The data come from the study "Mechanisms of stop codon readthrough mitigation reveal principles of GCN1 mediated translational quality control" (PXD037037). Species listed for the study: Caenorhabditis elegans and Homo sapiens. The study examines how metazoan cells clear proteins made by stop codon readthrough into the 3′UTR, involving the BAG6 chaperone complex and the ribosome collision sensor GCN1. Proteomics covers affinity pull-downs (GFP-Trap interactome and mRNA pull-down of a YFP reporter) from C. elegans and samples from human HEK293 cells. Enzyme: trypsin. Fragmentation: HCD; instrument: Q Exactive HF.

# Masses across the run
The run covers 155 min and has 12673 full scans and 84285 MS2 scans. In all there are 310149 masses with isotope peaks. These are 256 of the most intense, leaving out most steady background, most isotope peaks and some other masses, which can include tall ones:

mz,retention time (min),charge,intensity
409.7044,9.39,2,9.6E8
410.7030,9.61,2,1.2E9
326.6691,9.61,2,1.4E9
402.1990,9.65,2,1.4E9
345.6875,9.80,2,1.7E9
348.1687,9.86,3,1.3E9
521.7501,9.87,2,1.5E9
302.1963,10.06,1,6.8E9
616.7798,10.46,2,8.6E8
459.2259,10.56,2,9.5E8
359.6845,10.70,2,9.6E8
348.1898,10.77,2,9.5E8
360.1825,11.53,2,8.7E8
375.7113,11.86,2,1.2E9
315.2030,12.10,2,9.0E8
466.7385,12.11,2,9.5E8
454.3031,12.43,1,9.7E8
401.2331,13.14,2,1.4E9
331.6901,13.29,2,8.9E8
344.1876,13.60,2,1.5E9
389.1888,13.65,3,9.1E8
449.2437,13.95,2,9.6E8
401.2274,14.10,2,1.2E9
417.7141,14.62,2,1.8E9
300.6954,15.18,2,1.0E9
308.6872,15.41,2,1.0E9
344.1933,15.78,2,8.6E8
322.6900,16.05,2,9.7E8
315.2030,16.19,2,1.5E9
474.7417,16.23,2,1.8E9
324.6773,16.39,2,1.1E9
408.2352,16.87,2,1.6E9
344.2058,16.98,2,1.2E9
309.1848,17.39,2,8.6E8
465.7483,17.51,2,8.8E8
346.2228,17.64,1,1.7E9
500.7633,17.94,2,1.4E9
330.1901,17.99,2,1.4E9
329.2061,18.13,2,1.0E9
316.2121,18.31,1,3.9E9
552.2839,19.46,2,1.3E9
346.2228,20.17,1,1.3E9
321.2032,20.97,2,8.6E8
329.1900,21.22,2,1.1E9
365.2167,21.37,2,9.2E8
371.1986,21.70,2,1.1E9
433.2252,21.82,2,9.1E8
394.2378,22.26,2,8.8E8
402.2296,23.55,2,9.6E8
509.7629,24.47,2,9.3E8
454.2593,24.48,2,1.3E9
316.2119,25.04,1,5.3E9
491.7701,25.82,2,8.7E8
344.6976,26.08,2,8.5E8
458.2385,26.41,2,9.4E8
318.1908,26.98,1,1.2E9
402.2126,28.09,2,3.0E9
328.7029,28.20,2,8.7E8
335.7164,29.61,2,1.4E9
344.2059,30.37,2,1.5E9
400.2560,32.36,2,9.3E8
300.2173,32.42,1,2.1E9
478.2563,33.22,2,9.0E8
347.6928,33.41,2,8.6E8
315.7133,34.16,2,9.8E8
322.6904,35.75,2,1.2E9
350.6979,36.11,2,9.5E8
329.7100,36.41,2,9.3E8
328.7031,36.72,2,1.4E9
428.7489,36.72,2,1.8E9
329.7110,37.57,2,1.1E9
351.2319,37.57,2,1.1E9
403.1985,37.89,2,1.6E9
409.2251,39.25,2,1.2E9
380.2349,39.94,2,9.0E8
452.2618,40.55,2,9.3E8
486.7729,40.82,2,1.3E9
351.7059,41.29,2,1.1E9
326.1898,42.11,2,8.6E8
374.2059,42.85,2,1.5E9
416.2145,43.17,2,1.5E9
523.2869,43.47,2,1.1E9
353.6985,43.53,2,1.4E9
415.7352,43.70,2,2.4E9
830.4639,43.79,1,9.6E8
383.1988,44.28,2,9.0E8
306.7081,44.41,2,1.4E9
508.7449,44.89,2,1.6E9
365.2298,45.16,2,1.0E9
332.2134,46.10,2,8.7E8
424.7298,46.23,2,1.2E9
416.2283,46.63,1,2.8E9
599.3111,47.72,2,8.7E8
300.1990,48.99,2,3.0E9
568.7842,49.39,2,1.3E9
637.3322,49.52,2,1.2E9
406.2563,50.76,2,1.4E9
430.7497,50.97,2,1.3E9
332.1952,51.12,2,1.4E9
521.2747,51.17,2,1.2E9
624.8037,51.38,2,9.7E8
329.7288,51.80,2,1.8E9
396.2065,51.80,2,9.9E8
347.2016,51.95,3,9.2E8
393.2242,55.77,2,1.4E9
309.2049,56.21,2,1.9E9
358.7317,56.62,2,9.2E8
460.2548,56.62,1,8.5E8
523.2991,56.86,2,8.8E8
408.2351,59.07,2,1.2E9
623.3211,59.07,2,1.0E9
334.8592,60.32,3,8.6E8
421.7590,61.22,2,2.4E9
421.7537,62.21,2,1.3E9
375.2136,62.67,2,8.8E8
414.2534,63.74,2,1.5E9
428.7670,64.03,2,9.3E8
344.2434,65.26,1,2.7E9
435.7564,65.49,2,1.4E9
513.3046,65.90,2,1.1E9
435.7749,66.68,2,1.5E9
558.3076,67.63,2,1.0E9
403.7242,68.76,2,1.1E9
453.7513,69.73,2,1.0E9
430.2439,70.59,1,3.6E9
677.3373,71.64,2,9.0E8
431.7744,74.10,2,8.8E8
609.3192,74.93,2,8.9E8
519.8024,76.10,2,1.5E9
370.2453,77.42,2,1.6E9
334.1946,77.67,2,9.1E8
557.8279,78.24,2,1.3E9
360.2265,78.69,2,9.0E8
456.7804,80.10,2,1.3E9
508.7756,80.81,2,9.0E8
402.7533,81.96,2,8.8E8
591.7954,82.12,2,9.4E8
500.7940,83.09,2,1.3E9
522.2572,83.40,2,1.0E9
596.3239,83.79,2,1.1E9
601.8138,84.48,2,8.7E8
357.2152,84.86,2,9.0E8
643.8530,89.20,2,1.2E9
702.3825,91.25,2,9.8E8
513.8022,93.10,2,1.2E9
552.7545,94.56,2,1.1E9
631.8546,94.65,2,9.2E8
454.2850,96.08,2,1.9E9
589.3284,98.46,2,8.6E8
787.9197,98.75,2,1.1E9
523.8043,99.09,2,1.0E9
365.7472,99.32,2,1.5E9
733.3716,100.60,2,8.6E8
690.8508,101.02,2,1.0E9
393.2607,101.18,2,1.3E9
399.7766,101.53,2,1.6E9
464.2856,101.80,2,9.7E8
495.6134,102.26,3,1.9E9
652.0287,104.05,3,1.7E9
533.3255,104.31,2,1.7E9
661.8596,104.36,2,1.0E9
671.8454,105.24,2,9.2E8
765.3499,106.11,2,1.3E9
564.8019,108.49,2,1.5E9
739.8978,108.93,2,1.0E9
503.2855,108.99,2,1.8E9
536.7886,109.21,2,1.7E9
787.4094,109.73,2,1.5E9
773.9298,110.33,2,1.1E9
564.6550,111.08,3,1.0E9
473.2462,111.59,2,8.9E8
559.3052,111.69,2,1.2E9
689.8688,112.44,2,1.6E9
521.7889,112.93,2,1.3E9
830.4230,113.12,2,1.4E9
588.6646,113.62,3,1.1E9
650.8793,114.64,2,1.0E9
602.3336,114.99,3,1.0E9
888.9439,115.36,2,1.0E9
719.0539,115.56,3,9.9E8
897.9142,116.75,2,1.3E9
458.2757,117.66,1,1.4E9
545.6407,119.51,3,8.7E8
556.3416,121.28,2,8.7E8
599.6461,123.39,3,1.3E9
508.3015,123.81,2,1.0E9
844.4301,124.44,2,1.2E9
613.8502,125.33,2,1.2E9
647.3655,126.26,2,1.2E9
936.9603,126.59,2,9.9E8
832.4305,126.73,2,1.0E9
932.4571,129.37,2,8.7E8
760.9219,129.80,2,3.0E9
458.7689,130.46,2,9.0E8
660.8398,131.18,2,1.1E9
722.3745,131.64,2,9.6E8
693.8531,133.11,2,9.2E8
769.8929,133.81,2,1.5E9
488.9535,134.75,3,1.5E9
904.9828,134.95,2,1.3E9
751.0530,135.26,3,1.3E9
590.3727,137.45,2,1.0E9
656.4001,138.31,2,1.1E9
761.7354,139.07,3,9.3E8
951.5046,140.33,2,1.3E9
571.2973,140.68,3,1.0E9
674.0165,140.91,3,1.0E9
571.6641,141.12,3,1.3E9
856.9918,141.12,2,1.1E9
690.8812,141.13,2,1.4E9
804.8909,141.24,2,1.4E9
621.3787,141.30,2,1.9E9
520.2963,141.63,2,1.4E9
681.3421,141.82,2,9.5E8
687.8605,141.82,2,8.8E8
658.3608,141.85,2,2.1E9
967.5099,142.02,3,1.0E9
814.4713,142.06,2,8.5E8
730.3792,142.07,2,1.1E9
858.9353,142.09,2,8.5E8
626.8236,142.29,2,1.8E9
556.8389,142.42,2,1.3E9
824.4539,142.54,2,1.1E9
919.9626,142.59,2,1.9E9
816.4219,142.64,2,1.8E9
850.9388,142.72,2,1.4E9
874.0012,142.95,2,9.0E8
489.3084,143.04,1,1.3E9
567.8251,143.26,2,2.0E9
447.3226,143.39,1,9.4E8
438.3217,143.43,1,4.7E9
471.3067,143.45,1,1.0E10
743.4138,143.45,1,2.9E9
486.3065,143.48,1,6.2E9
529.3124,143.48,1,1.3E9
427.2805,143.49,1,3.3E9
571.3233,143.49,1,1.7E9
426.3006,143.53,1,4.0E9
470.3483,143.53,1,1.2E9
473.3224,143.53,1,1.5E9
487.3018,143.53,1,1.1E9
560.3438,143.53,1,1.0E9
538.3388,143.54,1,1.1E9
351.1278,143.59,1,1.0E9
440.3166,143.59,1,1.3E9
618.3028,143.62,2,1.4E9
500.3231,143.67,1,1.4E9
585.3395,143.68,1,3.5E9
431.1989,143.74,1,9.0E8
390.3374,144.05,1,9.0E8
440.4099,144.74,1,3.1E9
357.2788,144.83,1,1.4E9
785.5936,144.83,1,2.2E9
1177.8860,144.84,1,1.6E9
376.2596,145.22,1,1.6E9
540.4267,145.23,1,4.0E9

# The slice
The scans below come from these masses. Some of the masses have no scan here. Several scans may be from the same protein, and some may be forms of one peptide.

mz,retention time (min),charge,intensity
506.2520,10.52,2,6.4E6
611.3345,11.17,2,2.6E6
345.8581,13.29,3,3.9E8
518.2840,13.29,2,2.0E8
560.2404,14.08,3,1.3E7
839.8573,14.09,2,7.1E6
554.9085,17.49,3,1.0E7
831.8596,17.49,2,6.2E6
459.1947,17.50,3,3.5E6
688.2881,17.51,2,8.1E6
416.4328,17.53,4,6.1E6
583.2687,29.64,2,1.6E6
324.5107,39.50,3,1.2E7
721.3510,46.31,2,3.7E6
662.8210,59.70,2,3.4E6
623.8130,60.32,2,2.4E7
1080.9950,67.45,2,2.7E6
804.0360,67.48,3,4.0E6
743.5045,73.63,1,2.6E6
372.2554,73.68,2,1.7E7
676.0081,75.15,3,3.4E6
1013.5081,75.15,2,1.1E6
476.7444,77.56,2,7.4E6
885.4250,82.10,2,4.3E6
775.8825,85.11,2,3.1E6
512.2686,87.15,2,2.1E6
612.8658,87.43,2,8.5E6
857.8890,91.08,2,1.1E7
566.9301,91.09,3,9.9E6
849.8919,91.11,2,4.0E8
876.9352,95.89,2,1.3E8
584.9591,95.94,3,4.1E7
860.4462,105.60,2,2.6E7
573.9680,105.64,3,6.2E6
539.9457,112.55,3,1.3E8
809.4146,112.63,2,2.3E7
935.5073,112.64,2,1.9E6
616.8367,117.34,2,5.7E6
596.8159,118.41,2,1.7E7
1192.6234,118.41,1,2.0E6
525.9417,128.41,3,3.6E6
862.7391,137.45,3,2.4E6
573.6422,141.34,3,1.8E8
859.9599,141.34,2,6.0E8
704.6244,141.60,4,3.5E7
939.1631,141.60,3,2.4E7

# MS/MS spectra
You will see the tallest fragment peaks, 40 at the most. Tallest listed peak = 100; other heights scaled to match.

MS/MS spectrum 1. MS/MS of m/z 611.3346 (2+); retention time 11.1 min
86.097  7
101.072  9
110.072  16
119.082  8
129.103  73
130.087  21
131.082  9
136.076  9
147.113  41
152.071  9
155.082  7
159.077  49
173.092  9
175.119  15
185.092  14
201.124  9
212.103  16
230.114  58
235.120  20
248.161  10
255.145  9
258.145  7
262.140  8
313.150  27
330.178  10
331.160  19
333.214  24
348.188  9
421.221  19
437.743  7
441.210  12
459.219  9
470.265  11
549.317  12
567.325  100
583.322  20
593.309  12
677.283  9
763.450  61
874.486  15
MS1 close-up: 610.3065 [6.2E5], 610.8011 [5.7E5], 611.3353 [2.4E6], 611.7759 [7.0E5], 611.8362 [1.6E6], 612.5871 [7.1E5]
Annotation:
- y1, 147.113
- y2, 333.214
- y4, 567.325
- y6, 763.450
- b2, 159.077
- b3, 230.114
- b4, 331.160
- b5, 459.219
- y1-H2O, 129.103
- y1-NH3, 130.087
- y4-H2O, 549.317
- y7-NH3, 874.486
- y7-NH3(2+), 437.743
- b3-H2O, 212.103
- b4-H2O, 313.150
- b5-H2O, 441.210
- a2, 131.082
- internal-AT-H2O, 155.082
- internal-AT, 173.092
- internal-PH, 235.120
- internal-PHK(cm), 421.221
- imm Q, 101.072
- imm H, 110.072
Putative peptide: TGATQPVPHK(cm)K, fair
From: Small ribosomal subunit protein eS8 (rps-8, P48156), if the peptide is right

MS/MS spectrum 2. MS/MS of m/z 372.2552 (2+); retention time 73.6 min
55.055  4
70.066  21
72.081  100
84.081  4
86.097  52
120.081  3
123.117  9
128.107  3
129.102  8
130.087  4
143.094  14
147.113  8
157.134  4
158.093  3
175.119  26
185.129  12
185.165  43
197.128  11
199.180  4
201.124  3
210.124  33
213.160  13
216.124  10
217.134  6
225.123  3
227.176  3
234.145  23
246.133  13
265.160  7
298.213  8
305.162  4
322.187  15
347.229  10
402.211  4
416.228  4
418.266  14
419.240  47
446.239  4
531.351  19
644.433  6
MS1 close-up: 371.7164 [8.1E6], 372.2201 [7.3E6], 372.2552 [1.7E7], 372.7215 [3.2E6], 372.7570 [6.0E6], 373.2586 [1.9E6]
Annotation:
- y1, 147.113
- y2, 234.145
- y3, 347.229
- y4, 418.266
- y5, 531.351
- y6, 644.433
- b2, 213.160
- y1-H2O, 129.102
- y1-NH3, 130.087
- y4-NH3(2+), 201.124
- a2, 185.165
- internal-IA-CO, 157.134
- internal-IA, 185.129
- internal-LI-CO, 199.180
- internal-LI, 227.176
- internal-LIA, 298.213
- imm V, 72.081
- imm K-NH3, 84.081
- imm L/I, 86.097
Putative peptide: VLIALSK, firm
From: Dolichyl-diphosphooligosaccharide--protein glycosyltransferase subunit 1 (ribo-1, Q9GZH4)

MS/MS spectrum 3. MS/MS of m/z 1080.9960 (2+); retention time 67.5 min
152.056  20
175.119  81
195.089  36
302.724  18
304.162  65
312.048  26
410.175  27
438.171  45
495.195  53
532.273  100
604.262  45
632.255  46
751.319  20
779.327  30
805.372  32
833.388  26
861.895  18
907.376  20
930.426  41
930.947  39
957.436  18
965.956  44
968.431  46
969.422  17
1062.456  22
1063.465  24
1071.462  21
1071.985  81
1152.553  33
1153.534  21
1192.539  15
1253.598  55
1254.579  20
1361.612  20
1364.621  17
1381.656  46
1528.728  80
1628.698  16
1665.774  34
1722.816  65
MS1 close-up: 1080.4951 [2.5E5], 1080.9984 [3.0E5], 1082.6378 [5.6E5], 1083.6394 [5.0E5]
Annotation: nothing assigned
Putative peptide: not identified

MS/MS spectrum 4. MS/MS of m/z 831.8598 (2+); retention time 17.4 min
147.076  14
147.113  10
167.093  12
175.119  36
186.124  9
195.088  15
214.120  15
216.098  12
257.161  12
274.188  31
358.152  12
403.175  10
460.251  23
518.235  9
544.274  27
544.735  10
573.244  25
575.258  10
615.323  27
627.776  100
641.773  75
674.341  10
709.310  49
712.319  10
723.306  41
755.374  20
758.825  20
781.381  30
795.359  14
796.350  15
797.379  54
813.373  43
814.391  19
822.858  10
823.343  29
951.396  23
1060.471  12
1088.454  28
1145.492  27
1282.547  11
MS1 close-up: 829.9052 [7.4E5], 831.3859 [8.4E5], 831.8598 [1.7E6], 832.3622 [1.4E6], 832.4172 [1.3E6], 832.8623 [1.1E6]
Annotation:
- y1, 147.076
- y4, 518.235
- y5, 575.258
- y6, 712.319
- b3, 403.175
- b6, 823.343
- b7, 951.396
- b8, 1088.454
- b8(2+), 544.735
- b9, 1145.492
- b9(2+), 573.244
- b10, 1282.547
- b10(2+), 641.773
- b11(2+), 723.306
- b12(2+), 758.825
- a8, 1060.471
- precursor-H2O(2+), 822.858
- internal-GHY, 358.152
Putative peptide: MRDQYEQHGHYAQ, firm
From: NADH dehydrogenase [ubiquinone] 1 beta subcomplex subunit 5, mitochondrial (ndub-5, H2KYV1)

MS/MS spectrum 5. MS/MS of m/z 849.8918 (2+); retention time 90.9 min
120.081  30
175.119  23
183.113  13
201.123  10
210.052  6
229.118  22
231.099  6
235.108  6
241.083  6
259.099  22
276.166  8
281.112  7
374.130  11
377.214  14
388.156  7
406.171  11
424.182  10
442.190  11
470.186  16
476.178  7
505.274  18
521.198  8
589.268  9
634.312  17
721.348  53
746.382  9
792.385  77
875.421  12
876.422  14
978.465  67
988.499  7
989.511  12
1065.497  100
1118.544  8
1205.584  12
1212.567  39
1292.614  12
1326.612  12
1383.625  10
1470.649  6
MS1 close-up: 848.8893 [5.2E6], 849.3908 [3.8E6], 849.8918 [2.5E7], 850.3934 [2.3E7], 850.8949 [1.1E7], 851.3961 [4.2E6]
Annotation:
- y1, 175.119
- y2, 276.166
- y3, 377.214
- y4, 505.274
- y5, 634.312
- y6, 721.348
- y7, 792.385
- y8, 978.465
- y9, 1065.497
- y10, 1212.567
- y11, 1326.612
- y12, 1383.625
- y13, 1470.649
- b2, 229.118
- b5-NH3, 470.186
- a2, 201.123
- internal-FS, 235.108
- internal-DSGN, 374.130
- internal-SGNF, 406.171
- imm F, 120.081
Putative peptide: LDSGNFSWASEQTTR, firm
From: Small ribosomal subunit protein eS8 (rps-8, P48156)

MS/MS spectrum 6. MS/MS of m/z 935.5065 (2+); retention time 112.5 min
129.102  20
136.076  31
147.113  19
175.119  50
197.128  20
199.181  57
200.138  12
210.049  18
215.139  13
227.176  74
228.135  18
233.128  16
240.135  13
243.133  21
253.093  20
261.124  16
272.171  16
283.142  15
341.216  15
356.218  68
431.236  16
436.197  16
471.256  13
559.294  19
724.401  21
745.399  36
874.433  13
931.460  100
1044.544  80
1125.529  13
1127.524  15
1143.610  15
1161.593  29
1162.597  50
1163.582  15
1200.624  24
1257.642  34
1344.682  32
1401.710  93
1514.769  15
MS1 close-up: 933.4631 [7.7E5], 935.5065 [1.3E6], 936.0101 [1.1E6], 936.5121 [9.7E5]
Annotation:
- y1, 175.119
- y3, 431.236
- y4, 559.294
- y6, 745.399
- y7, 874.433
- y8, 931.460
- y9, 1044.544
- y10, 1143.610
- y11, 1200.624
- y13, 1344.682
- y14, 1401.710
- b2, 227.176
- b3, 356.218
- a2, 199.181
- internal-VQ-CO, 200.138
- internal-LE-CO, 215.139
- internal-VQ, 228.135
- internal-LE, 243.133
Putative peptide: ILEIGSGGVIGESVQQQR, firm
From: Nucleoporin_N domain-containing protein (npp-8, Q95Y15)

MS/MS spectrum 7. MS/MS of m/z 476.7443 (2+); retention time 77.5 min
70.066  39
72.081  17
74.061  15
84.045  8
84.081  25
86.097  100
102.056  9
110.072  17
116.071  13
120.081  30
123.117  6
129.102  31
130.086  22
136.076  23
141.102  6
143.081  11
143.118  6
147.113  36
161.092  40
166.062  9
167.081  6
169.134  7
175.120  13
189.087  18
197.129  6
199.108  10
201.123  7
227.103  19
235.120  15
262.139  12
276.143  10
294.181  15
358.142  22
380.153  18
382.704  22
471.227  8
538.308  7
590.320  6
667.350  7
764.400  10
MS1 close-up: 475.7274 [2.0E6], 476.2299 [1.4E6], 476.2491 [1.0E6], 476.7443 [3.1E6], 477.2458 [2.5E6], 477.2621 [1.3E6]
Annotation:
- y1, 147.113
- y2, 294.181
- y4, 538.308
- y5, 667.350
- y6, 764.400
- y6(2+), 382.704
- b2, 189.087
- y1-H2O, 129.102
- y1-NH3, 130.086
- a1, 74.061
- a2, 161.092
- internal-PE-CO, 199.108
- internal-PE, 227.103
- internal-PEM, 358.142
- internal-PEMI, 471.227
- imm P, 70.066
- imm E-H2O, 84.045
- imm K-NH3, 84.081
- imm L/I, 86.097
- imm E, 102.056
- imm F, 120.081
Putative peptide: TSPEMIFK, firm
From: Xylosyltransferase sqv-6 (sqv-6, Q965Q8)

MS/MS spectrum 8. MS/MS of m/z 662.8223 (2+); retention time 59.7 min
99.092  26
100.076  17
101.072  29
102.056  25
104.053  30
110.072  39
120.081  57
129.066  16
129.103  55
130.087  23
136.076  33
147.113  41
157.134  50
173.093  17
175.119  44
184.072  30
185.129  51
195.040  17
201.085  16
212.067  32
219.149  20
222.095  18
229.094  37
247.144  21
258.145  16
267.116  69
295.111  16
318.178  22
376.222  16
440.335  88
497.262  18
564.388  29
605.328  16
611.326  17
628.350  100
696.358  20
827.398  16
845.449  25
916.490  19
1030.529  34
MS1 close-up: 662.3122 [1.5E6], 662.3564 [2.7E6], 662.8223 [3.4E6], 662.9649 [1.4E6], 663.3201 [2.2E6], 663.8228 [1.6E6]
Annotation:
- y1, 175.119
- y7, 845.449
- y8, 916.490
- y9, 1030.529
- b2, 295.111
- a2, 267.116
- imm E, 102.056
- imm M, 104.053
- imm Y, 136.076
Putative peptide: MYNATNNELVR, good
From: Small ribosomal subunit protein eS8 (rps-8, P48156)

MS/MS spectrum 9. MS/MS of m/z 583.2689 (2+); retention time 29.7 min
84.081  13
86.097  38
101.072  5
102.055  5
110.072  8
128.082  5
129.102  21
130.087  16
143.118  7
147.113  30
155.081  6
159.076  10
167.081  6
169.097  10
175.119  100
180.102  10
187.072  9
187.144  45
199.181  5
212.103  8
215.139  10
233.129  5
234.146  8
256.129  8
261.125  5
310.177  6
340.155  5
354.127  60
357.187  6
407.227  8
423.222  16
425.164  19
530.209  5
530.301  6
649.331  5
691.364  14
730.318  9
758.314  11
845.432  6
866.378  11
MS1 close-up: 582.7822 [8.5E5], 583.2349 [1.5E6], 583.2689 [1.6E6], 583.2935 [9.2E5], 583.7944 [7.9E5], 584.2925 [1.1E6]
Annotation:
- y1, 175.119
- y7, 649.331
- y9, 866.378
- b2, 187.072
- a2, 159.076
- imm L/I, 86.097
Putative peptide: DALGC(cam)SASASAR, good
From: Nucleoporin_N domain-containing protein (npp-8, Q95Y15)

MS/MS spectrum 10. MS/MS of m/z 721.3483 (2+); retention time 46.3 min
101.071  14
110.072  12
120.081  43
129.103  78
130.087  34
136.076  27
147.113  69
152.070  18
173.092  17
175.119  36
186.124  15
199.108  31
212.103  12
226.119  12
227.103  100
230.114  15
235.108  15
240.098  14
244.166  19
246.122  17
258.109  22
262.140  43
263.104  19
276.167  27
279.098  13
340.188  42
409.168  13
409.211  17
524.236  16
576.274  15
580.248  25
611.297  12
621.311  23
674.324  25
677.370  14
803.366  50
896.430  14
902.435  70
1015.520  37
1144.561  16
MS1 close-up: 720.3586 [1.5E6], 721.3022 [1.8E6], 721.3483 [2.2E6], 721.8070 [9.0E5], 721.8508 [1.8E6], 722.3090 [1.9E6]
Annotation:
- y1, 175.119
- y5, 674.324
- y6, 803.366
- y7, 902.435
- y8, 1015.520
- y9, 1144.561
- y10(2+), 621.311
- b4-H2O, 409.168
- a2, 173.092
- internal-PEI, 340.188
- imm Q, 101.071
Putative peptide: EAPEIVENEQQR, firm
From: Nucleoporin_N domain-containing protein (npp-8, Q95Y15)

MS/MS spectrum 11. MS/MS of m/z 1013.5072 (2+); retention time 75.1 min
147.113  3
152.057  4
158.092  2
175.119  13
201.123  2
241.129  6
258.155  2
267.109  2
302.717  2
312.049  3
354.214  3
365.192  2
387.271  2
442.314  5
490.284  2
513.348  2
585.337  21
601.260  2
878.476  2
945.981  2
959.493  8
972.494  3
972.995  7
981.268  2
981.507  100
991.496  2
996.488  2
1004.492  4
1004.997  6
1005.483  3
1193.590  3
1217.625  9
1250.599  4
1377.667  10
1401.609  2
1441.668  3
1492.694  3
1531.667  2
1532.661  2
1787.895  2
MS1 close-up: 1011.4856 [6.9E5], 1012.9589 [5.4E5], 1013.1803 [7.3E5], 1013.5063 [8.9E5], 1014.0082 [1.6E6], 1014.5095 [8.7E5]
Annotation:
- y1, 175.119
- y3, 387.271
- y10, 1193.590
- y12, 1441.668
- b2, 258.155
- b5, 585.337
- b8, 996.488
- y1-NH3, 158.092
- y12-CH4SO, 1377.667
- b2-NH3, 241.129
- b3-NH3, 354.214
- b13-H2O, 1492.694
- b16-CH4SO, 1787.895
- precursor-CH4SO(2+), 981.507
- precursor-H2O(2+), 1004.492
- precursor-NH3(2+), 1004.997
Putative peptide: TRIVDTM(ox)YNATNNELVR, good
From: Small ribosomal subunit protein eS8 (rps-8, P48156)

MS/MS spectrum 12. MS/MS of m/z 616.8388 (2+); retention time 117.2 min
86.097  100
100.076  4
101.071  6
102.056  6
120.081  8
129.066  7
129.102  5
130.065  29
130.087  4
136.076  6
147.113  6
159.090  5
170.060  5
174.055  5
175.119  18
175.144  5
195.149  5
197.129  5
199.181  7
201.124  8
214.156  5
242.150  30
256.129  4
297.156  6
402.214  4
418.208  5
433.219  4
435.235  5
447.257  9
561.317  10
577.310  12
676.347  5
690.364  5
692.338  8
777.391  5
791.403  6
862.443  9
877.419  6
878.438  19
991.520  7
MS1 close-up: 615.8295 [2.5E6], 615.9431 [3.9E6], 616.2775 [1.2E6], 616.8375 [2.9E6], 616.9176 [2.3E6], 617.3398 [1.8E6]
Annotation:
- y1, 175.119
- y3, 435.235
- y5, 577.310
- y6, 692.338
- y7, 791.403
- y8, 878.438
- y9, 991.520
- b2, 129.066
- b3, 242.150
- y3-NH3, 418.208
- a2, 101.071
- a3, 214.156
- internal-IS, 201.124
- internal-AAP(ox), 256.129
- imm L/I, 86.097
- imm F, 120.081
Putative peptide: GAIISVDAAP(ox)FR, fair
From: Small ribosomal subunit protein eS8 (rps-8, P48156), if the peptide is right

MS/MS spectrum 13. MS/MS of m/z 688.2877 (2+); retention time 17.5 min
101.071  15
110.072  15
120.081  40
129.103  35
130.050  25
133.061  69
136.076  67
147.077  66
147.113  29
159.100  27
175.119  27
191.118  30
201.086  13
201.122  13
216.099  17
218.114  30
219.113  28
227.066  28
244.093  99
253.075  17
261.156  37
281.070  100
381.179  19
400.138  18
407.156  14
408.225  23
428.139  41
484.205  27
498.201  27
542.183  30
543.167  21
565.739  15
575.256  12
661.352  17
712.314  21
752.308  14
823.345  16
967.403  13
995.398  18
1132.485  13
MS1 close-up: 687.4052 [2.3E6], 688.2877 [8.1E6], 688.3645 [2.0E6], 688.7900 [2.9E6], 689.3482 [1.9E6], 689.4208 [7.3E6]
Against scan 4, the neutral mass is about 287.14 Da lighter. The peaks in common include that scan's y1, y5 and y6. Moved by the same mass, divided by the ion's charge: scan 4's b10 to 995.398 (b8 here), b10(2+) to 498.201 (b8(2+) here).
Annotation:
- y1, 147.077
- y2, 218.114
- y3, 381.179
- y5, 575.256
- y6, 712.314
- y9, 1132.485
- b2, 244.093
- b3, 407.156
- b8, 995.398
- b8(2+), 498.201
- y1-NH3, 130.050
- y2-NH3, 201.086
- y7-NH3, 823.345
- b2-NH3, 227.066
- a2, 216.099
- a8, 967.403
- imm Q, 101.071
- imm H, 110.072
- imm Y, 136.076
Putative peptide: DQYEQHGHYAQ, firm
From: NADH dehydrogenase [ubiquinone] 1 beta subcomplex subunit 5, mitochondrial (ndub-5, H2KYV1)

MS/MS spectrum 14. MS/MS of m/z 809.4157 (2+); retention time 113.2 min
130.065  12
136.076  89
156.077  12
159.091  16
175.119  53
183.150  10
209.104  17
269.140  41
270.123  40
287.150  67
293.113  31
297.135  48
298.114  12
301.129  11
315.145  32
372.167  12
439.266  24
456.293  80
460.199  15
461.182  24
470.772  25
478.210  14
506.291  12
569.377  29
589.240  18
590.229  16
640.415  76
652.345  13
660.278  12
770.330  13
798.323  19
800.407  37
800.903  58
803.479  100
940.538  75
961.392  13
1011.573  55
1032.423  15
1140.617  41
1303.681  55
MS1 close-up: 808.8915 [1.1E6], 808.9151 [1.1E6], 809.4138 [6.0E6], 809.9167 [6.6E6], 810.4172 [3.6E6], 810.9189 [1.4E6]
Annotation:
- y1, 175.119
- y4, 456.293
- y5, 569.377
- y6, 640.415
- y7, 803.479
- y8, 940.538
- y8(2+), 470.772
- y9, 1011.573
- y9(2+), 506.291
- y10, 1140.617
- y11, 1303.681
- y11(2+), 652.345
- b2, 315.145
- b3, 478.210
- y4-NH3, 439.266
- b2-H2O, 297.135
- b3-H2O, 460.199
- b3-NH3, 461.182
- b4-H2O, 589.240
- b4-NH3, 590.229
- b5-H2O, 660.278
- b6-NH3, 798.323
- b7-NH3, 961.392
- b8-NH3, 1032.423
- a2, 287.150
- precursor-H2O(2+), 800.407
- precursor-NH3(2+), 800.903
- internal-AH, 209.104
- internal-YE, 293.113
- internal-HY, 301.129
- internal-AHY, 372.167
- imm Y, 136.076
- imm W, 159.091
Putative peptide: QWYEAHYALPLAR, firm
From: Small ribosomal subunit protein eS8 (rps-8, P48156)

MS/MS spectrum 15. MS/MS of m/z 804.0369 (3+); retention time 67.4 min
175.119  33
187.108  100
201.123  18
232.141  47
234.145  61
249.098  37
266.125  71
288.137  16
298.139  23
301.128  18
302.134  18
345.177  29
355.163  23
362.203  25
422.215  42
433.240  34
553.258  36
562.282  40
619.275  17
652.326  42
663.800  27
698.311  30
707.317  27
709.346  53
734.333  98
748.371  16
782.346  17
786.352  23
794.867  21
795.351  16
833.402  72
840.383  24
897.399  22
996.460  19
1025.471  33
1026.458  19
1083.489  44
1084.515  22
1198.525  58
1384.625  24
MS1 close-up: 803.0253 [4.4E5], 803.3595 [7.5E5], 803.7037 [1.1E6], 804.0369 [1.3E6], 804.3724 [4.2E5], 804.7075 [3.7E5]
Annotation: nothing assigned
Putative peptide: unknown

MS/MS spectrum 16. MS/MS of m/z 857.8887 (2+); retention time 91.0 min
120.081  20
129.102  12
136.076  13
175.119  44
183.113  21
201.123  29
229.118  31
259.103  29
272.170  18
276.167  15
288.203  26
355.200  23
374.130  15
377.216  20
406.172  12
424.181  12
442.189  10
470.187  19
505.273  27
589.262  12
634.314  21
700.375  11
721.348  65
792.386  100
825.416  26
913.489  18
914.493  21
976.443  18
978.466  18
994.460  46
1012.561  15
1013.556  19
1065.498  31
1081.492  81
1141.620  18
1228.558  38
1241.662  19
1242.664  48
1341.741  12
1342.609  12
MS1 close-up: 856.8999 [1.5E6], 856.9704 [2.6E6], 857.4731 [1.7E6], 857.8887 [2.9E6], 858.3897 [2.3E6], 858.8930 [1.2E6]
Compared with scan 5, this peptide measures about 15.99 Da heavier. The peaks in common include scan 5's b2, y1, y2, y3, y4, y5, y6 and y7. Shifted by that mass: scan 5's y8 to 994.460, y9 to 1081.492, y10 to 1228.558, y11 to 1342.609.
Annotation:
- y1, 175.119
- y2, 276.167
- y3, 377.216
- y4, 505.273
- y5, 634.314
- y6, 721.348
- y7, 792.386
- y8, 994.460
- y9, 1081.492
- y10, 1228.558
- y11, 1342.609
- b2, 229.118
- y8-H2O, 976.443
- b5-NH3, 470.187
- a2, 201.123
- internal-SGN, 259.103
- internal-DSGN, 374.130
- internal-SGNF, 406.172
- imm F, 120.081
Putative peptide: LDSGNFSW(ox)ASEQTTR, fair
From: Small ribosomal subunit protein eS8 (rps-8, P48156), if the peptide is right

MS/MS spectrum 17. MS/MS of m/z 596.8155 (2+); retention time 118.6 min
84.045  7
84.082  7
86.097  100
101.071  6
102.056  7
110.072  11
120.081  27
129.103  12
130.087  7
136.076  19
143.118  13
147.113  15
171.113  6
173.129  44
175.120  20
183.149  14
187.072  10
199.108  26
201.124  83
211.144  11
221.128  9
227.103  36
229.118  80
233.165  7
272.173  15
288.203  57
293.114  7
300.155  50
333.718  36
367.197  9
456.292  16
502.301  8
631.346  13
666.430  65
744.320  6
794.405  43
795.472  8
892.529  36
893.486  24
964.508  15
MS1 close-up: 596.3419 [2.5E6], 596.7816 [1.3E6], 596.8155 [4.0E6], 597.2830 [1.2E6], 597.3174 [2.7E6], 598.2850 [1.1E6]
Annotation:
- y1, 175.120
- y2, 288.203
- y4, 502.301
- y5, 631.346
- y6, 794.405
- y7, 893.486
- y8, 964.508
- b2, 229.118
- b3, 300.155
- a2, 201.124
- internal-AV-CO, 143.118
- internal-AV, 171.113
- internal-YE, 293.114
- imm E-H2O, 84.045
- imm L/I, 86.097
- imm E, 102.056
- imm Y, 136.076
Putative peptide: DLAVYEVDLR, firm
From: Dolichyl-diphosphooligosaccharide--protein glycosyltransferase subunit 1 (ribo-1, Q9GZH4)

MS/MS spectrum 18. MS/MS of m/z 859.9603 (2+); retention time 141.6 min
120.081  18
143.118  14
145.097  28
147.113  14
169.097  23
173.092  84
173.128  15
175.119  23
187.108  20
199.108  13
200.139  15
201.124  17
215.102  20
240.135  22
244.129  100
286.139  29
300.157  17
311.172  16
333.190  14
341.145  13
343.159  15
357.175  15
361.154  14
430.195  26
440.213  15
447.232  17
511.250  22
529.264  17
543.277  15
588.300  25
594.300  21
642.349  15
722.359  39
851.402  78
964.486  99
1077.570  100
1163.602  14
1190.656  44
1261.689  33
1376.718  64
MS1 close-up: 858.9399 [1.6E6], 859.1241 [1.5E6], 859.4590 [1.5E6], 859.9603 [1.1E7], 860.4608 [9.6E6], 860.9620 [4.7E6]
Annotation:
- y1, 175.119
- y3, 333.190
- y4, 447.232
- y5, 594.300
- y6, 722.359
- y7, 851.402
- y8, 964.486
- y9, 1077.570
- y10, 1190.656
- y11, 1261.689
- y12, 1376.718
- b2, 173.092
- b3, 244.129
- b6, 529.264
- b7, 642.349
- b5-H2O, 440.213
- b6-H2O, 511.250
- a2, 145.097
- internal-VD-CO, 187.108
- internal-VD, 215.102
- internal-AVD, 286.139
- internal-DAL, 300.157
- internal-AAVD, 357.175
- imm F, 120.081
Putative peptide: TAAVDALLIEQFNTGR, firm
From: Small ribosomal subunit protein eS8 (rps-8, P48156)

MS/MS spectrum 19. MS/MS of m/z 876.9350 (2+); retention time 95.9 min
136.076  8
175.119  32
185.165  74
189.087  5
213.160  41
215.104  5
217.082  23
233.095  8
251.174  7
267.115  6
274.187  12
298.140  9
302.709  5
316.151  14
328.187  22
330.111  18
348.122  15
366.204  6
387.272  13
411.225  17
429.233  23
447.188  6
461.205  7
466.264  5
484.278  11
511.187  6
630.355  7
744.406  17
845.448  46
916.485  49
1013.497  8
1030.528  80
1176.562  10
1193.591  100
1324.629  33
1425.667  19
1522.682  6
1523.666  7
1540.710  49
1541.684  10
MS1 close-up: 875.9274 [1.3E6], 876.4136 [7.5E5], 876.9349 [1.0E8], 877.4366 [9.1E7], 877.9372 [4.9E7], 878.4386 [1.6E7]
Compared with scan 8, this peptide measures about 428.23 Da heavier. Shared peaks include scan 8's y1, y7, y8 and y9.
Annotation:
- y1, 175.119
- y2, 274.187
- y3, 387.272
- y5, 630.355
- y6, 744.406
- y7, 845.448
- y8, 916.485
- y9, 1030.528
- y10, 1193.591
- y11, 1324.629
- y12, 1425.667
- y13, 1540.710
- b2, 213.160
- b3, 328.187
- b4, 429.233
- y9-NH3, 1013.497
- y10-NH3, 1176.562
- y13-H2O, 1522.682
- y13-NH3, 1523.666
- b4-H2O, 411.225
- a2, 185.165
- internal-DT-CO, 189.087
- internal-VD, 215.104
- internal-DT, 217.082
- internal-TM, 233.095
- internal-VDT-H2O, 298.140
- internal-VDT, 316.151
- internal-DTM-H2O, 330.111
- internal-DTM, 348.122
- internal-VDTM, 447.188
- internal-DTMY, 511.187
- imm Y, 136.076
Putative peptide: IVDTMYNATNNELVR, firm
From: Small ribosomal subunit protein eS8 (rps-8, P48156)

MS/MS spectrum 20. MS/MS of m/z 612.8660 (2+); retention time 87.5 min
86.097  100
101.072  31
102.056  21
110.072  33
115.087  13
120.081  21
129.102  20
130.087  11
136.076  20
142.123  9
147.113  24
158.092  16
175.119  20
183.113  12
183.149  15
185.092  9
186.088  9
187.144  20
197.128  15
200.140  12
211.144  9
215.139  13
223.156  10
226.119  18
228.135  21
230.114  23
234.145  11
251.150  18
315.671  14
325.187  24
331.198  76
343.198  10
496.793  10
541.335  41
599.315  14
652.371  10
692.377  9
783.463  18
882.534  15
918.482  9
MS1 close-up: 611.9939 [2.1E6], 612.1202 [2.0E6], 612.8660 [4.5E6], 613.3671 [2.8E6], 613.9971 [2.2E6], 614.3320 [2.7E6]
Annotation:
- y1, 147.113
- y2, 234.145
- y3, 331.198
- y5, 541.335
- y7, 783.463
- y8, 882.534
- b2, 215.139
- b3, 343.198
- y1-H2O, 129.102
- y1-NH3, 130.087
- y6-H2O, 652.371
- y9-H2O(2+), 496.793
- b2-H2O, 197.128
- b3-H2O, 325.187
- a2, 187.144
- internal-PL-CO, 183.149
- internal-PS, 185.092
- internal-QV-CO, 200.140
- internal-PL, 211.144
- internal-QV, 228.135
- internal-TQ, 230.114
- imm L/I, 86.097
- imm Q, 101.072
- imm E, 102.056
Putative peptide: ITQVLEPLPSK, firm
From: Dolichyl-diphosphooligosaccharide--protein glycosyltransferase subunit 1 (ribo-1, Q9GZH4)

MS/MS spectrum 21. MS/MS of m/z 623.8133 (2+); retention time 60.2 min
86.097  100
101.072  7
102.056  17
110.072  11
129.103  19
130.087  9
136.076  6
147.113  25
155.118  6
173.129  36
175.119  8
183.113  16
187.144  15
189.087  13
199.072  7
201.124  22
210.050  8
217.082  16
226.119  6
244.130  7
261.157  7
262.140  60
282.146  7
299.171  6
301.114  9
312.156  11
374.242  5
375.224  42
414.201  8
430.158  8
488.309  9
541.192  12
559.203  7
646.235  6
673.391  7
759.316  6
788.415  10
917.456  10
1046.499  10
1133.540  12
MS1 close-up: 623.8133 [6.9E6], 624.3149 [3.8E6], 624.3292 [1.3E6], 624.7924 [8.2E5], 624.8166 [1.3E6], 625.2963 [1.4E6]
Annotation:
- y1, 147.113
- y2, 262.140
- y3, 375.224
- y4, 488.309
- y6, 673.391
- y7, 788.415
- y8, 917.456
- y9, 1046.499
- y10, 1133.540
- b2, 201.124
- b7, 759.316
- y1-H2O, 129.103
- y1-NH3, 130.087
- y2-H2O, 244.130
- b2-H2O, 183.113
- b3-H2O, 312.156
- a2, 173.129
- internal-SE-CO, 189.087
- internal-SE-H2O, 199.072
- internal-SE, 217.082
- internal-NAI, 299.171
- internal-DNA, 301.114
- internal-DNAI, 414.201
- internal-EDNA, 430.158
- imm L/I, 86.097
- imm E, 102.056
Putative peptide: LSEEDNAILN(deam)K, good
From: Small ribosomal subunit protein eS8 (rps-8, P48156)

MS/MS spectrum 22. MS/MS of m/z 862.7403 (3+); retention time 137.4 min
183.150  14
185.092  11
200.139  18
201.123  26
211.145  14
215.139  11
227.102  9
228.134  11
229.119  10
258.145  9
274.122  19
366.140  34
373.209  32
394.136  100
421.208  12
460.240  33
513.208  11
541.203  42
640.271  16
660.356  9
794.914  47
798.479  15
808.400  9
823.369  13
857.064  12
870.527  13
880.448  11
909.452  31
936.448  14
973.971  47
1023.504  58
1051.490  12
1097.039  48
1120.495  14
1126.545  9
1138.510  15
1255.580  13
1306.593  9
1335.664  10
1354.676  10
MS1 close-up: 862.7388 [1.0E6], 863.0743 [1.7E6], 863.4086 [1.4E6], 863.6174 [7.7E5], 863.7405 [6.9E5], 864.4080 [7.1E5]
Annotation:
- y3, 373.209
- y4, 460.240
- y6, 660.356
- b7, 823.369
- b8, 936.448
- b9, 1051.490
- b10, 1138.510
- y2-H2O, 258.145
- b10-H2O, 1120.495
- precursor-NH3(3+), 857.064
Putative peptide: KFDSMVDIDSIEAAEM(ox)QSISPEK, good
From: Xylosyltransferase sqv-6 (sqv-6, Q965Q8)

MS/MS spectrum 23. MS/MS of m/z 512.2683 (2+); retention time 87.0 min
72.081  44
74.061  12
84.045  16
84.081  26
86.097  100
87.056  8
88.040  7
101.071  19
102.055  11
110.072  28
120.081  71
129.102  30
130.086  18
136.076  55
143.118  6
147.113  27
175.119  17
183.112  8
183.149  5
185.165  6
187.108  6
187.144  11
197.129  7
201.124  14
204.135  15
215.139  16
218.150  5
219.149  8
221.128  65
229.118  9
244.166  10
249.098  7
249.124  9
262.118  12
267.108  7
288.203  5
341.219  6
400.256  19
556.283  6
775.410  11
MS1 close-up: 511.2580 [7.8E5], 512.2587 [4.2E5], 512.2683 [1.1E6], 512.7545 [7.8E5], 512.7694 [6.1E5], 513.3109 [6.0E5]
Annotation:
- y1, 147.113
- y2, 204.135
- y4, 400.256
- y7, 775.410
- b2, 249.124
- y1-H2O, 129.102
- y1-NH3, 130.086
- y2-NH3, 187.108
- a1, 74.061
- a2, 221.128
- imm V, 72.081
- imm K-NH3, 84.081
- imm N, 87.056
- imm F, 120.081
Putative peptide: TFNFNPVGK, firm
From: Alpha-(1,3)-fucosyltransferase fut-1 (fut-1, G5EDR5)

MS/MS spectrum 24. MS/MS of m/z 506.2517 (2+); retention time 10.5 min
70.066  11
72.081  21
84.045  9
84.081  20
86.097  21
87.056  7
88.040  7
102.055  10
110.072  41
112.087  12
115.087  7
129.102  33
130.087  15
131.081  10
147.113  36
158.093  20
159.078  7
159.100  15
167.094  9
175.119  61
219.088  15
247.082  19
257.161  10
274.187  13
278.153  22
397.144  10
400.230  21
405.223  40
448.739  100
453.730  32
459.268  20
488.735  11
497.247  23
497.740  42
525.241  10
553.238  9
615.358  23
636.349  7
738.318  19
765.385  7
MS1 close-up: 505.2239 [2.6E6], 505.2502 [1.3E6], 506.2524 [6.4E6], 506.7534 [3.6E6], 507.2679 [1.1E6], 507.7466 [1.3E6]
Annotation: nothing assigned
Putative peptide: unidentified

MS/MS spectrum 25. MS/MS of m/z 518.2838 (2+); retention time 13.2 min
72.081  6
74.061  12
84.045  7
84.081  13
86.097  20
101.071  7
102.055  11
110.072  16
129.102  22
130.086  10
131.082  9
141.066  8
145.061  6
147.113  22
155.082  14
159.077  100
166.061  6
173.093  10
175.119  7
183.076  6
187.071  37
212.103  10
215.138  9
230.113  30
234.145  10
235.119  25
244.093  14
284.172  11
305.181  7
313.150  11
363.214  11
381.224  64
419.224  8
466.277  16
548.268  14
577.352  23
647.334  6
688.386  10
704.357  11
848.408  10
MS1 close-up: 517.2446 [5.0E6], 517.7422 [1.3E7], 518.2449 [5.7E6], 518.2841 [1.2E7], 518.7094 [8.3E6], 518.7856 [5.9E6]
Annotation:
- y1, 147.113
- y2, 284.172
- y3, 381.224
- b2, 159.077
- b3, 230.113
- y1-H2O, 129.102
- y1-NH3, 130.086
- y3-H2O, 363.214
- b2-H2O, 141.066
- b3-H2O, 212.103
- b4-H2O, 313.150
- a1, 74.061
- a2, 131.082
- internal-AT-H2O, 155.082
- internal-AT, 173.093
- internal-PH, 235.119
- imm V, 72.081
- imm Q-NH3, 84.045
- imm K-NH3, 84.081
- imm Q, 101.071
- imm H, 110.072
Putative peptide: TGATQPVPHK, firm
From: Small ribosomal subunit protein eS8 (rps-8, P48156)

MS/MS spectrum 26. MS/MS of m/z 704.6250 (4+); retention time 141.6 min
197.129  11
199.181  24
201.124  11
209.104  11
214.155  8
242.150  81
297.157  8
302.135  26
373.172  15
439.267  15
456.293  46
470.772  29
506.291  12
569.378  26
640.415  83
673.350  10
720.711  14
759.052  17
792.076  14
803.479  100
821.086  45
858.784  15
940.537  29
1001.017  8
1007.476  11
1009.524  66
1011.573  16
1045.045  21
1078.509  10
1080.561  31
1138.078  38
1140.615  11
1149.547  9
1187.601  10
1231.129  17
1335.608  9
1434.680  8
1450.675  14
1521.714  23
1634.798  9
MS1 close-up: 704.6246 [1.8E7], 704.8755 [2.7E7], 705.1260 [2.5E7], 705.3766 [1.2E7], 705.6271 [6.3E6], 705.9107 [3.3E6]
Compared with scan 14, the neutral mass is about 1197.65 Da heavier. Shared peaks include scan 14's y5, y6, y7, y8, y8(2+), y9, y9(2+) and y10.
Annotation:
- y4, 456.293
- y5, 569.378
- y6, 640.415
- y7, 803.479
- y8, 940.537
- y8(2+), 470.772
- y9, 1011.573
- y9(2+), 506.291
- y10, 1140.615
- y16(2+), 1009.524
- y16(3+), 673.350
- y17(2+), 1045.045
- y18(2+), 1080.561
- y18(3+), 720.711
- y19(2+), 1138.078
- y19(3+), 759.052
- y20(2+), 1187.601
- y20(3+), 792.076
- y21(2+), 1231.129
- y21(3+), 821.086
- y22(3+), 858.784
- b3, 242.150
- y4-NH3, 439.267
- y16-NH3(2+), 1001.017
- a3, 214.155
- internal-IS, 201.124
- internal-AH, 209.104
- internal-SVD, 302.135
- internal-SVDA, 373.172
Putative peptide: GAIISVDAAPFRQWYEAHYALPLAR, firm
From: Small ribosomal subunit protein eS8 (rps-8, P48156)

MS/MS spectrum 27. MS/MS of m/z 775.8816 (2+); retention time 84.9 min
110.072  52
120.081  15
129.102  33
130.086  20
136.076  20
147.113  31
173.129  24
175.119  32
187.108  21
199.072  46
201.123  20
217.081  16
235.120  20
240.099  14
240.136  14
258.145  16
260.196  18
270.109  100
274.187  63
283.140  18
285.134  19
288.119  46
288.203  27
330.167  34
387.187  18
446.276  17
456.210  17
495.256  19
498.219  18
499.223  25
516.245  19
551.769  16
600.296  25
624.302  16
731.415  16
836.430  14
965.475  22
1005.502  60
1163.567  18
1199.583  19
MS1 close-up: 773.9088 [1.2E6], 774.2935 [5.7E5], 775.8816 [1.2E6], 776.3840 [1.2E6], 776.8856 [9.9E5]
Annotation: nothing assigned
Putative peptide: no reliable match

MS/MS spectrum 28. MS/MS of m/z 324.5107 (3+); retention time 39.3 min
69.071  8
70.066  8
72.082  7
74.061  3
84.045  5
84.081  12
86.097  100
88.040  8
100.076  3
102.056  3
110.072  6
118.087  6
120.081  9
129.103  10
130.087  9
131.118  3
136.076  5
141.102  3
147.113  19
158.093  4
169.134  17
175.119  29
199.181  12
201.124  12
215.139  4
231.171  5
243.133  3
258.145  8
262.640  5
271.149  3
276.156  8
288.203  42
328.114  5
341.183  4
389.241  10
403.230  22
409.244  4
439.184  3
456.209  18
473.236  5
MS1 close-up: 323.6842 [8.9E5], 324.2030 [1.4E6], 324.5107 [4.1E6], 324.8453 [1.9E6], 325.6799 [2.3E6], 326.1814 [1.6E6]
Annotation:
- y1, 175.119
- y2, 288.203
- y3, 403.230
- b5, 456.209
- y1-NH3, 158.093
- b5-NH3, 439.184
- a1, 84.045
- internal-VT, 201.124
- internal-VTG, 258.145
- imm V, 72.082
- imm T, 74.061
- imm L/I, 86.097
- imm D, 88.040
Putative peptide: (pyro)-QVTGSLDIR, tentative
From: Leucine-rich repeat serine/threonine-protein kinase 1 (lrk-1, Q9TZM3), if the peptide is right

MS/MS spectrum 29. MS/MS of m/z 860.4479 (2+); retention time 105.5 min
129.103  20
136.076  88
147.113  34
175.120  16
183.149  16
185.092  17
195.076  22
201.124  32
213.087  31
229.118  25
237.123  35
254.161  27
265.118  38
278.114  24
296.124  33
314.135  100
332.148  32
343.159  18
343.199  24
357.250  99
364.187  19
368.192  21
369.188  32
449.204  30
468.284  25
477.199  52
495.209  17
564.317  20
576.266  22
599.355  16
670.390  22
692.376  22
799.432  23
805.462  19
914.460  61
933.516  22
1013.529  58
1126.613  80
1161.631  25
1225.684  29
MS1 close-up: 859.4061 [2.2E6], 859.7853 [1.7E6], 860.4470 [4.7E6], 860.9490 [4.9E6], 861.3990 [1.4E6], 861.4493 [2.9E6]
Annotation:
- y1, 147.113
- y3, 357.250
- y5, 599.355
- y6, 670.390
- y7, 799.432
- y8, 914.460
- y9, 1013.529
- y10, 1126.613
- y11, 1225.684
- b3, 332.148
- b4, 495.209
- y1-H2O, 129.103
- y4-NH3, 468.284
- b2-H2O, 213.087
- b3-H2O, 314.135
- b4-H2O, 477.199
- b5-H2O, 576.266
- internal-TY-CO, 237.123
- internal-TY, 265.118
- internal-TYV, 364.187
- imm Y, 136.076
Putative peptide: ETTYVLVDEANQPLK, firm
From: Aquaporin-9 (aqp-7, A0A6V7QYI0)

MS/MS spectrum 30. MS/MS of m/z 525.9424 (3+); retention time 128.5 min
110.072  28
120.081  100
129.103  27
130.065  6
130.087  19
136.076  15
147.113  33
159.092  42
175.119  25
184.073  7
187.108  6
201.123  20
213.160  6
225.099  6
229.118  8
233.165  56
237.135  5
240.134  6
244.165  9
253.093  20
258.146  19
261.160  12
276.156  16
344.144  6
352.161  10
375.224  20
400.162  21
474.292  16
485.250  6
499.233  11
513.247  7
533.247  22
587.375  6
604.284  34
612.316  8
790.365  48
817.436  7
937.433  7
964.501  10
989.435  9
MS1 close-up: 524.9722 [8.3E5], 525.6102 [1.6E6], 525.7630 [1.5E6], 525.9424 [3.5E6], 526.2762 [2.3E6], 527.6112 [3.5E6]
Annotation:
- y1, 147.113
- y2, 276.156
- y3, 375.224
- y4, 474.292
- y5, 587.375
- y7, 817.436
- y8, 964.501
- b2, 261.160
- b4, 513.247
- b5, 612.316
- b8, 989.435
- y1-H2O, 129.103
- y1-NH3, 130.087
- y2-H2O, 258.146
- a2, 233.165
- a4, 485.250
- internal-DI-CO, 201.123
- internal-IV, 213.160
- internal-DH-CO, 225.099
- internal-DI, 229.118
- internal-HV, 237.135
- internal-DH, 253.093
- internal-N(deam)DI, 344.144
- internal-DHV, 352.161
- internal-FDH, 400.162
- internal-FDHV, 499.233
- imm H, 110.072
- imm F, 120.081
Putative peptide: LFDHVFN(deam)DIVVEK, firm
From: Dolichyl-diphosphooligosaccharide--protein glycosyltransferase subunit 1 (ribo-1, Q9GZH4)

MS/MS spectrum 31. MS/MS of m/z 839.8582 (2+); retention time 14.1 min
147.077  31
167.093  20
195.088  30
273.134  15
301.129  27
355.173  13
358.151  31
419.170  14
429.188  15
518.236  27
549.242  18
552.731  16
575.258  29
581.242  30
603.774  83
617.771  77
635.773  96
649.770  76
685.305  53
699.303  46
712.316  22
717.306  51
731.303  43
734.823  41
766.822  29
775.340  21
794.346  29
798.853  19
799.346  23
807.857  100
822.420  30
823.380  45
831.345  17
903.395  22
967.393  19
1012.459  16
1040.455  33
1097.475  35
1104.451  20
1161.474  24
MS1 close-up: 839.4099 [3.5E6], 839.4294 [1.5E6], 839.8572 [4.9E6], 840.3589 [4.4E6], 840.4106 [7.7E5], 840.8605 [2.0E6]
Against scan 4, the neutral mass is about 16.00 Da heavier. Recurring here: scan 4's y1, y4, y5 and y6. Moved by the same mass, divided by the ion's charge: that scan's b3 to 419.170, b7 to 967.393, b8 to 1104.451, b8(2+) to 552.731, b9 to 1161.474.
Annotation:
- y1, 147.077
- y4, 518.236
- y5, 575.258
- y6, 712.316
- b3, 419.170
- b7, 967.393
- b8, 1104.451
- b8(2+), 552.731
- b9, 1161.474
- b9(2+), 581.242
- b10(2+), 649.770
- b11(2+), 731.303
- b12(2+), 766.822
- b3-CH4SO, 355.173
- b6-CH4SO, 775.340
- b7-CH4SO, 903.395
- b8-CH4SO, 1040.455
- b9-CH4SO, 1097.475
- precursor-CH4SO(2+), 807.857
- precursor-NH3(2+), 831.345
- internal-GHY, 358.151
- internal-GHYA, 429.188
Putative peptide: M(ox)RDQYEQHGHYAQ, firm
From: NADH dehydrogenase [ubiquinone] 1 beta subcomplex subunit 5, mitochondrial (ndub-5, H2KYV1)

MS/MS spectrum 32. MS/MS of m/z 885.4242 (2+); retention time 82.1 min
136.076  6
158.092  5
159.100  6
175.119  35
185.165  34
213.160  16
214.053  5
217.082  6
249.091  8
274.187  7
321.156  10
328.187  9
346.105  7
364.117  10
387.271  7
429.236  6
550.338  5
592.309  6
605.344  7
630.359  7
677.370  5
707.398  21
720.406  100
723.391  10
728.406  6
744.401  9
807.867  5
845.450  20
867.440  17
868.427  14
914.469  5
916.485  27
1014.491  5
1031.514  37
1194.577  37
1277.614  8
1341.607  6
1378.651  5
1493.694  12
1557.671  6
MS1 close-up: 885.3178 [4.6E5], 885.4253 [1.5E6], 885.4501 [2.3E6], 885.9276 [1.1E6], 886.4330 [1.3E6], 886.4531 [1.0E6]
Relative to scan 19, this peptide measures about 16.98 Da heavier. Shared peaks include that scan's b4, y1, y2, y3, y5, y6, y7 and y8. Moved by the same mass: that scan's y11 to 1341.607.
Annotation:
- y1, 175.119
- y2, 274.187
- y3, 387.271
- y5, 630.359
- y6, 744.401
- y7, 845.450
- y8, 916.485
- y9, 1031.514
- y10, 1194.577
- y11, 1341.607
- b2, 213.160
- b3, 328.187
- b4, 429.236
- y1-NH3, 158.092
- y9-NH3, 1014.491
- y11-CH4SO, 1277.614
- y13-CH4SO, 1493.694
- a2, 185.165
- internal-DT, 217.082
- internal-TM(ox), 249.091
- internal-DTM(ox)-H2O, 346.105
- internal-DTM(ox), 364.117
- imm Y, 136.076
Putative peptide: IVDTM(ox)YN(deam)ATNNELVR, firm
From: Small ribosomal subunit protein eS8 (rps-8, P48156)

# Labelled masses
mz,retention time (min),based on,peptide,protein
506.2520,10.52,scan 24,unknown,-
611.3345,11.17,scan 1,TGATQPVPHK(cm)K (uncertain),"rps-8, if the peptide is right"
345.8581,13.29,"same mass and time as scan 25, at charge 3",TGATQPVPHK,rps-8
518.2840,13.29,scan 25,TGATQPVPHK,rps-8
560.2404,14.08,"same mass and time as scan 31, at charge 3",M(ox)RDQYEQHGHYAQ,ndub-5
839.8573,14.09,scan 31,M(ox)RDQYEQHGHYAQ,ndub-5
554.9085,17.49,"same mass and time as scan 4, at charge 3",MRDQYEQHGHYAQ,ndub-5
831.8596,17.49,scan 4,MRDQYEQHGHYAQ,ndub-5
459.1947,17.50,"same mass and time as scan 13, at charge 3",DQYEQHGHYAQ,ndub-5
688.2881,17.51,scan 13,DQYEQHGHYAQ,ndub-5
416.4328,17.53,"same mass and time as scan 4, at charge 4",MRDQYEQHGHYAQ,ndub-5
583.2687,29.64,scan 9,DALGC(cam)SASASAR,npp-8
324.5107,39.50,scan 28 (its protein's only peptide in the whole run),(pyro)-QVTGSLDIR (uncertain),"lrk-1, if the peptide is right (rests on one peptide)"
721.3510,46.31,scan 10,EAPEIVENEQQR,npp-8
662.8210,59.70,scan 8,MYNATNNELVR,rps-8
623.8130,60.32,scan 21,LSEEDNAILN(deam)K,rps-8
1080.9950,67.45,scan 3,unknown,-
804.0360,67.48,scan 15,unknown,-
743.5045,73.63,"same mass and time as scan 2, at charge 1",VLIALSK,ribo-1
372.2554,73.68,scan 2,VLIALSK,ribo-1
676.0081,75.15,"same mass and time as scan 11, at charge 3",TRIVDTM(ox)YNATNNELVR,rps-8
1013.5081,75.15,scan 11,TRIVDTM(ox)YNATNNELVR,rps-8
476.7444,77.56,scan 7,TSPEMIFK,sqv-6
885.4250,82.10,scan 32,IVDTM(ox)YN(deam)ATNNELVR,rps-8
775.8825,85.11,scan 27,unknown,-
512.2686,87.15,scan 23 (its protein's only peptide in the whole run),TFNFNPVGK,fut-1 (rests on one peptide)
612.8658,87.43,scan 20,ITQVLEPLPSK,ribo-1
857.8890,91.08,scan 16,LDSGNFSW(ox)ASEQTTR (uncertain),"rps-8, if the peptide is right"
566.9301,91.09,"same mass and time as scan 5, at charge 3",LDSGNFSWASEQTTR,rps-8
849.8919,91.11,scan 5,LDSGNFSWASEQTTR,rps-8
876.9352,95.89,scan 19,IVDTMYNATNNELVR,rps-8
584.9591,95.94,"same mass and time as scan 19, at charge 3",IVDTMYNATNNELVR,rps-8
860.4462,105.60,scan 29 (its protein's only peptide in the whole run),ETTYVLVDEANQPLK,aqp-7 (rests on one peptide)
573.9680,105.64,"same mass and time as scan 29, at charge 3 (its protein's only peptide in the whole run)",ETTYVLVDEANQPLK,aqp-7 (rests on one peptide)
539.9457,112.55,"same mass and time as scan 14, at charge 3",QWYEAHYALPLAR,rps-8
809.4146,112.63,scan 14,QWYEAHYALPLAR,rps-8
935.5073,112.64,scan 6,ILEIGSGGVIGESVQQQR,npp-8
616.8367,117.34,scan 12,GAIISVDAAP(ox)FR (uncertain),"rps-8, if the peptide is right"
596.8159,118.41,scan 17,DLAVYEVDLR,ribo-1
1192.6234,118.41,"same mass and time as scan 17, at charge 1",DLAVYEVDLR,ribo-1
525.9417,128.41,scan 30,LFDHVFN(deam)DIVVEK,ribo-1
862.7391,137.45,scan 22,KFDSMVDIDSIEAAEM(ox)QSISPEK,sqv-6
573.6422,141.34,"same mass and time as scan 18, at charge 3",TAAVDALLIEQFNTGR,rps-8
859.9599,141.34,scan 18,TAAVDALLIEQFNTGR,rps-8
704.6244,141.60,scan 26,GAIISVDAAPFRQWYEAHYALPLAR,rps-8
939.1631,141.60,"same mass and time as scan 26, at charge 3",GAIISVDAAPFRQWYEAHYALPLAR,rps-8

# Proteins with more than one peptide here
- Scans 2, 17, 20 and 30: 4 peptides of Dolichyl-diphosphooligosaccharide--protein glycosyltransferase subunit 1 (ribo-1, Q9GZH4). These scans cover residues 54-60, 90-99, 116-126 and 338-350 of its 586 residues.
- Scans 4, 13 and 31: 2 peptides of NADH dehydrogenase [ubiquinone] 1 beta subcomplex subunit 5, mitochondrial (ndub-5, H2KYV1). These scans cover residues 174-186 of its 186 residues.
- Scans 5, 8, 11, 14, 18, 19, 21, 25, 26 and 32: 9 peptides of Small ribosomal subunit protein eS8 (rps-8, P48156). These scans cover residues 14-23, 60-74, 76-92, 99-123, 129-139 and 155-170 of its 208 residues. Scans 1, 12 and 16 may belong here too.
- Scans 6, 9 and 10: 3 peptides of Nucleoporin_N domain-containing protein (npp-8, Q95Y15). These scans cover residues 565-576, 1096-1107 and 1205-1222 of its 1340 residues.
- Scans 7 and 22: 2 peptides of Xylosyltransferase sqv-6 (sqv-6, Q965Q8). These scans cover residues 506-528 and 677-684 of its 806 residues.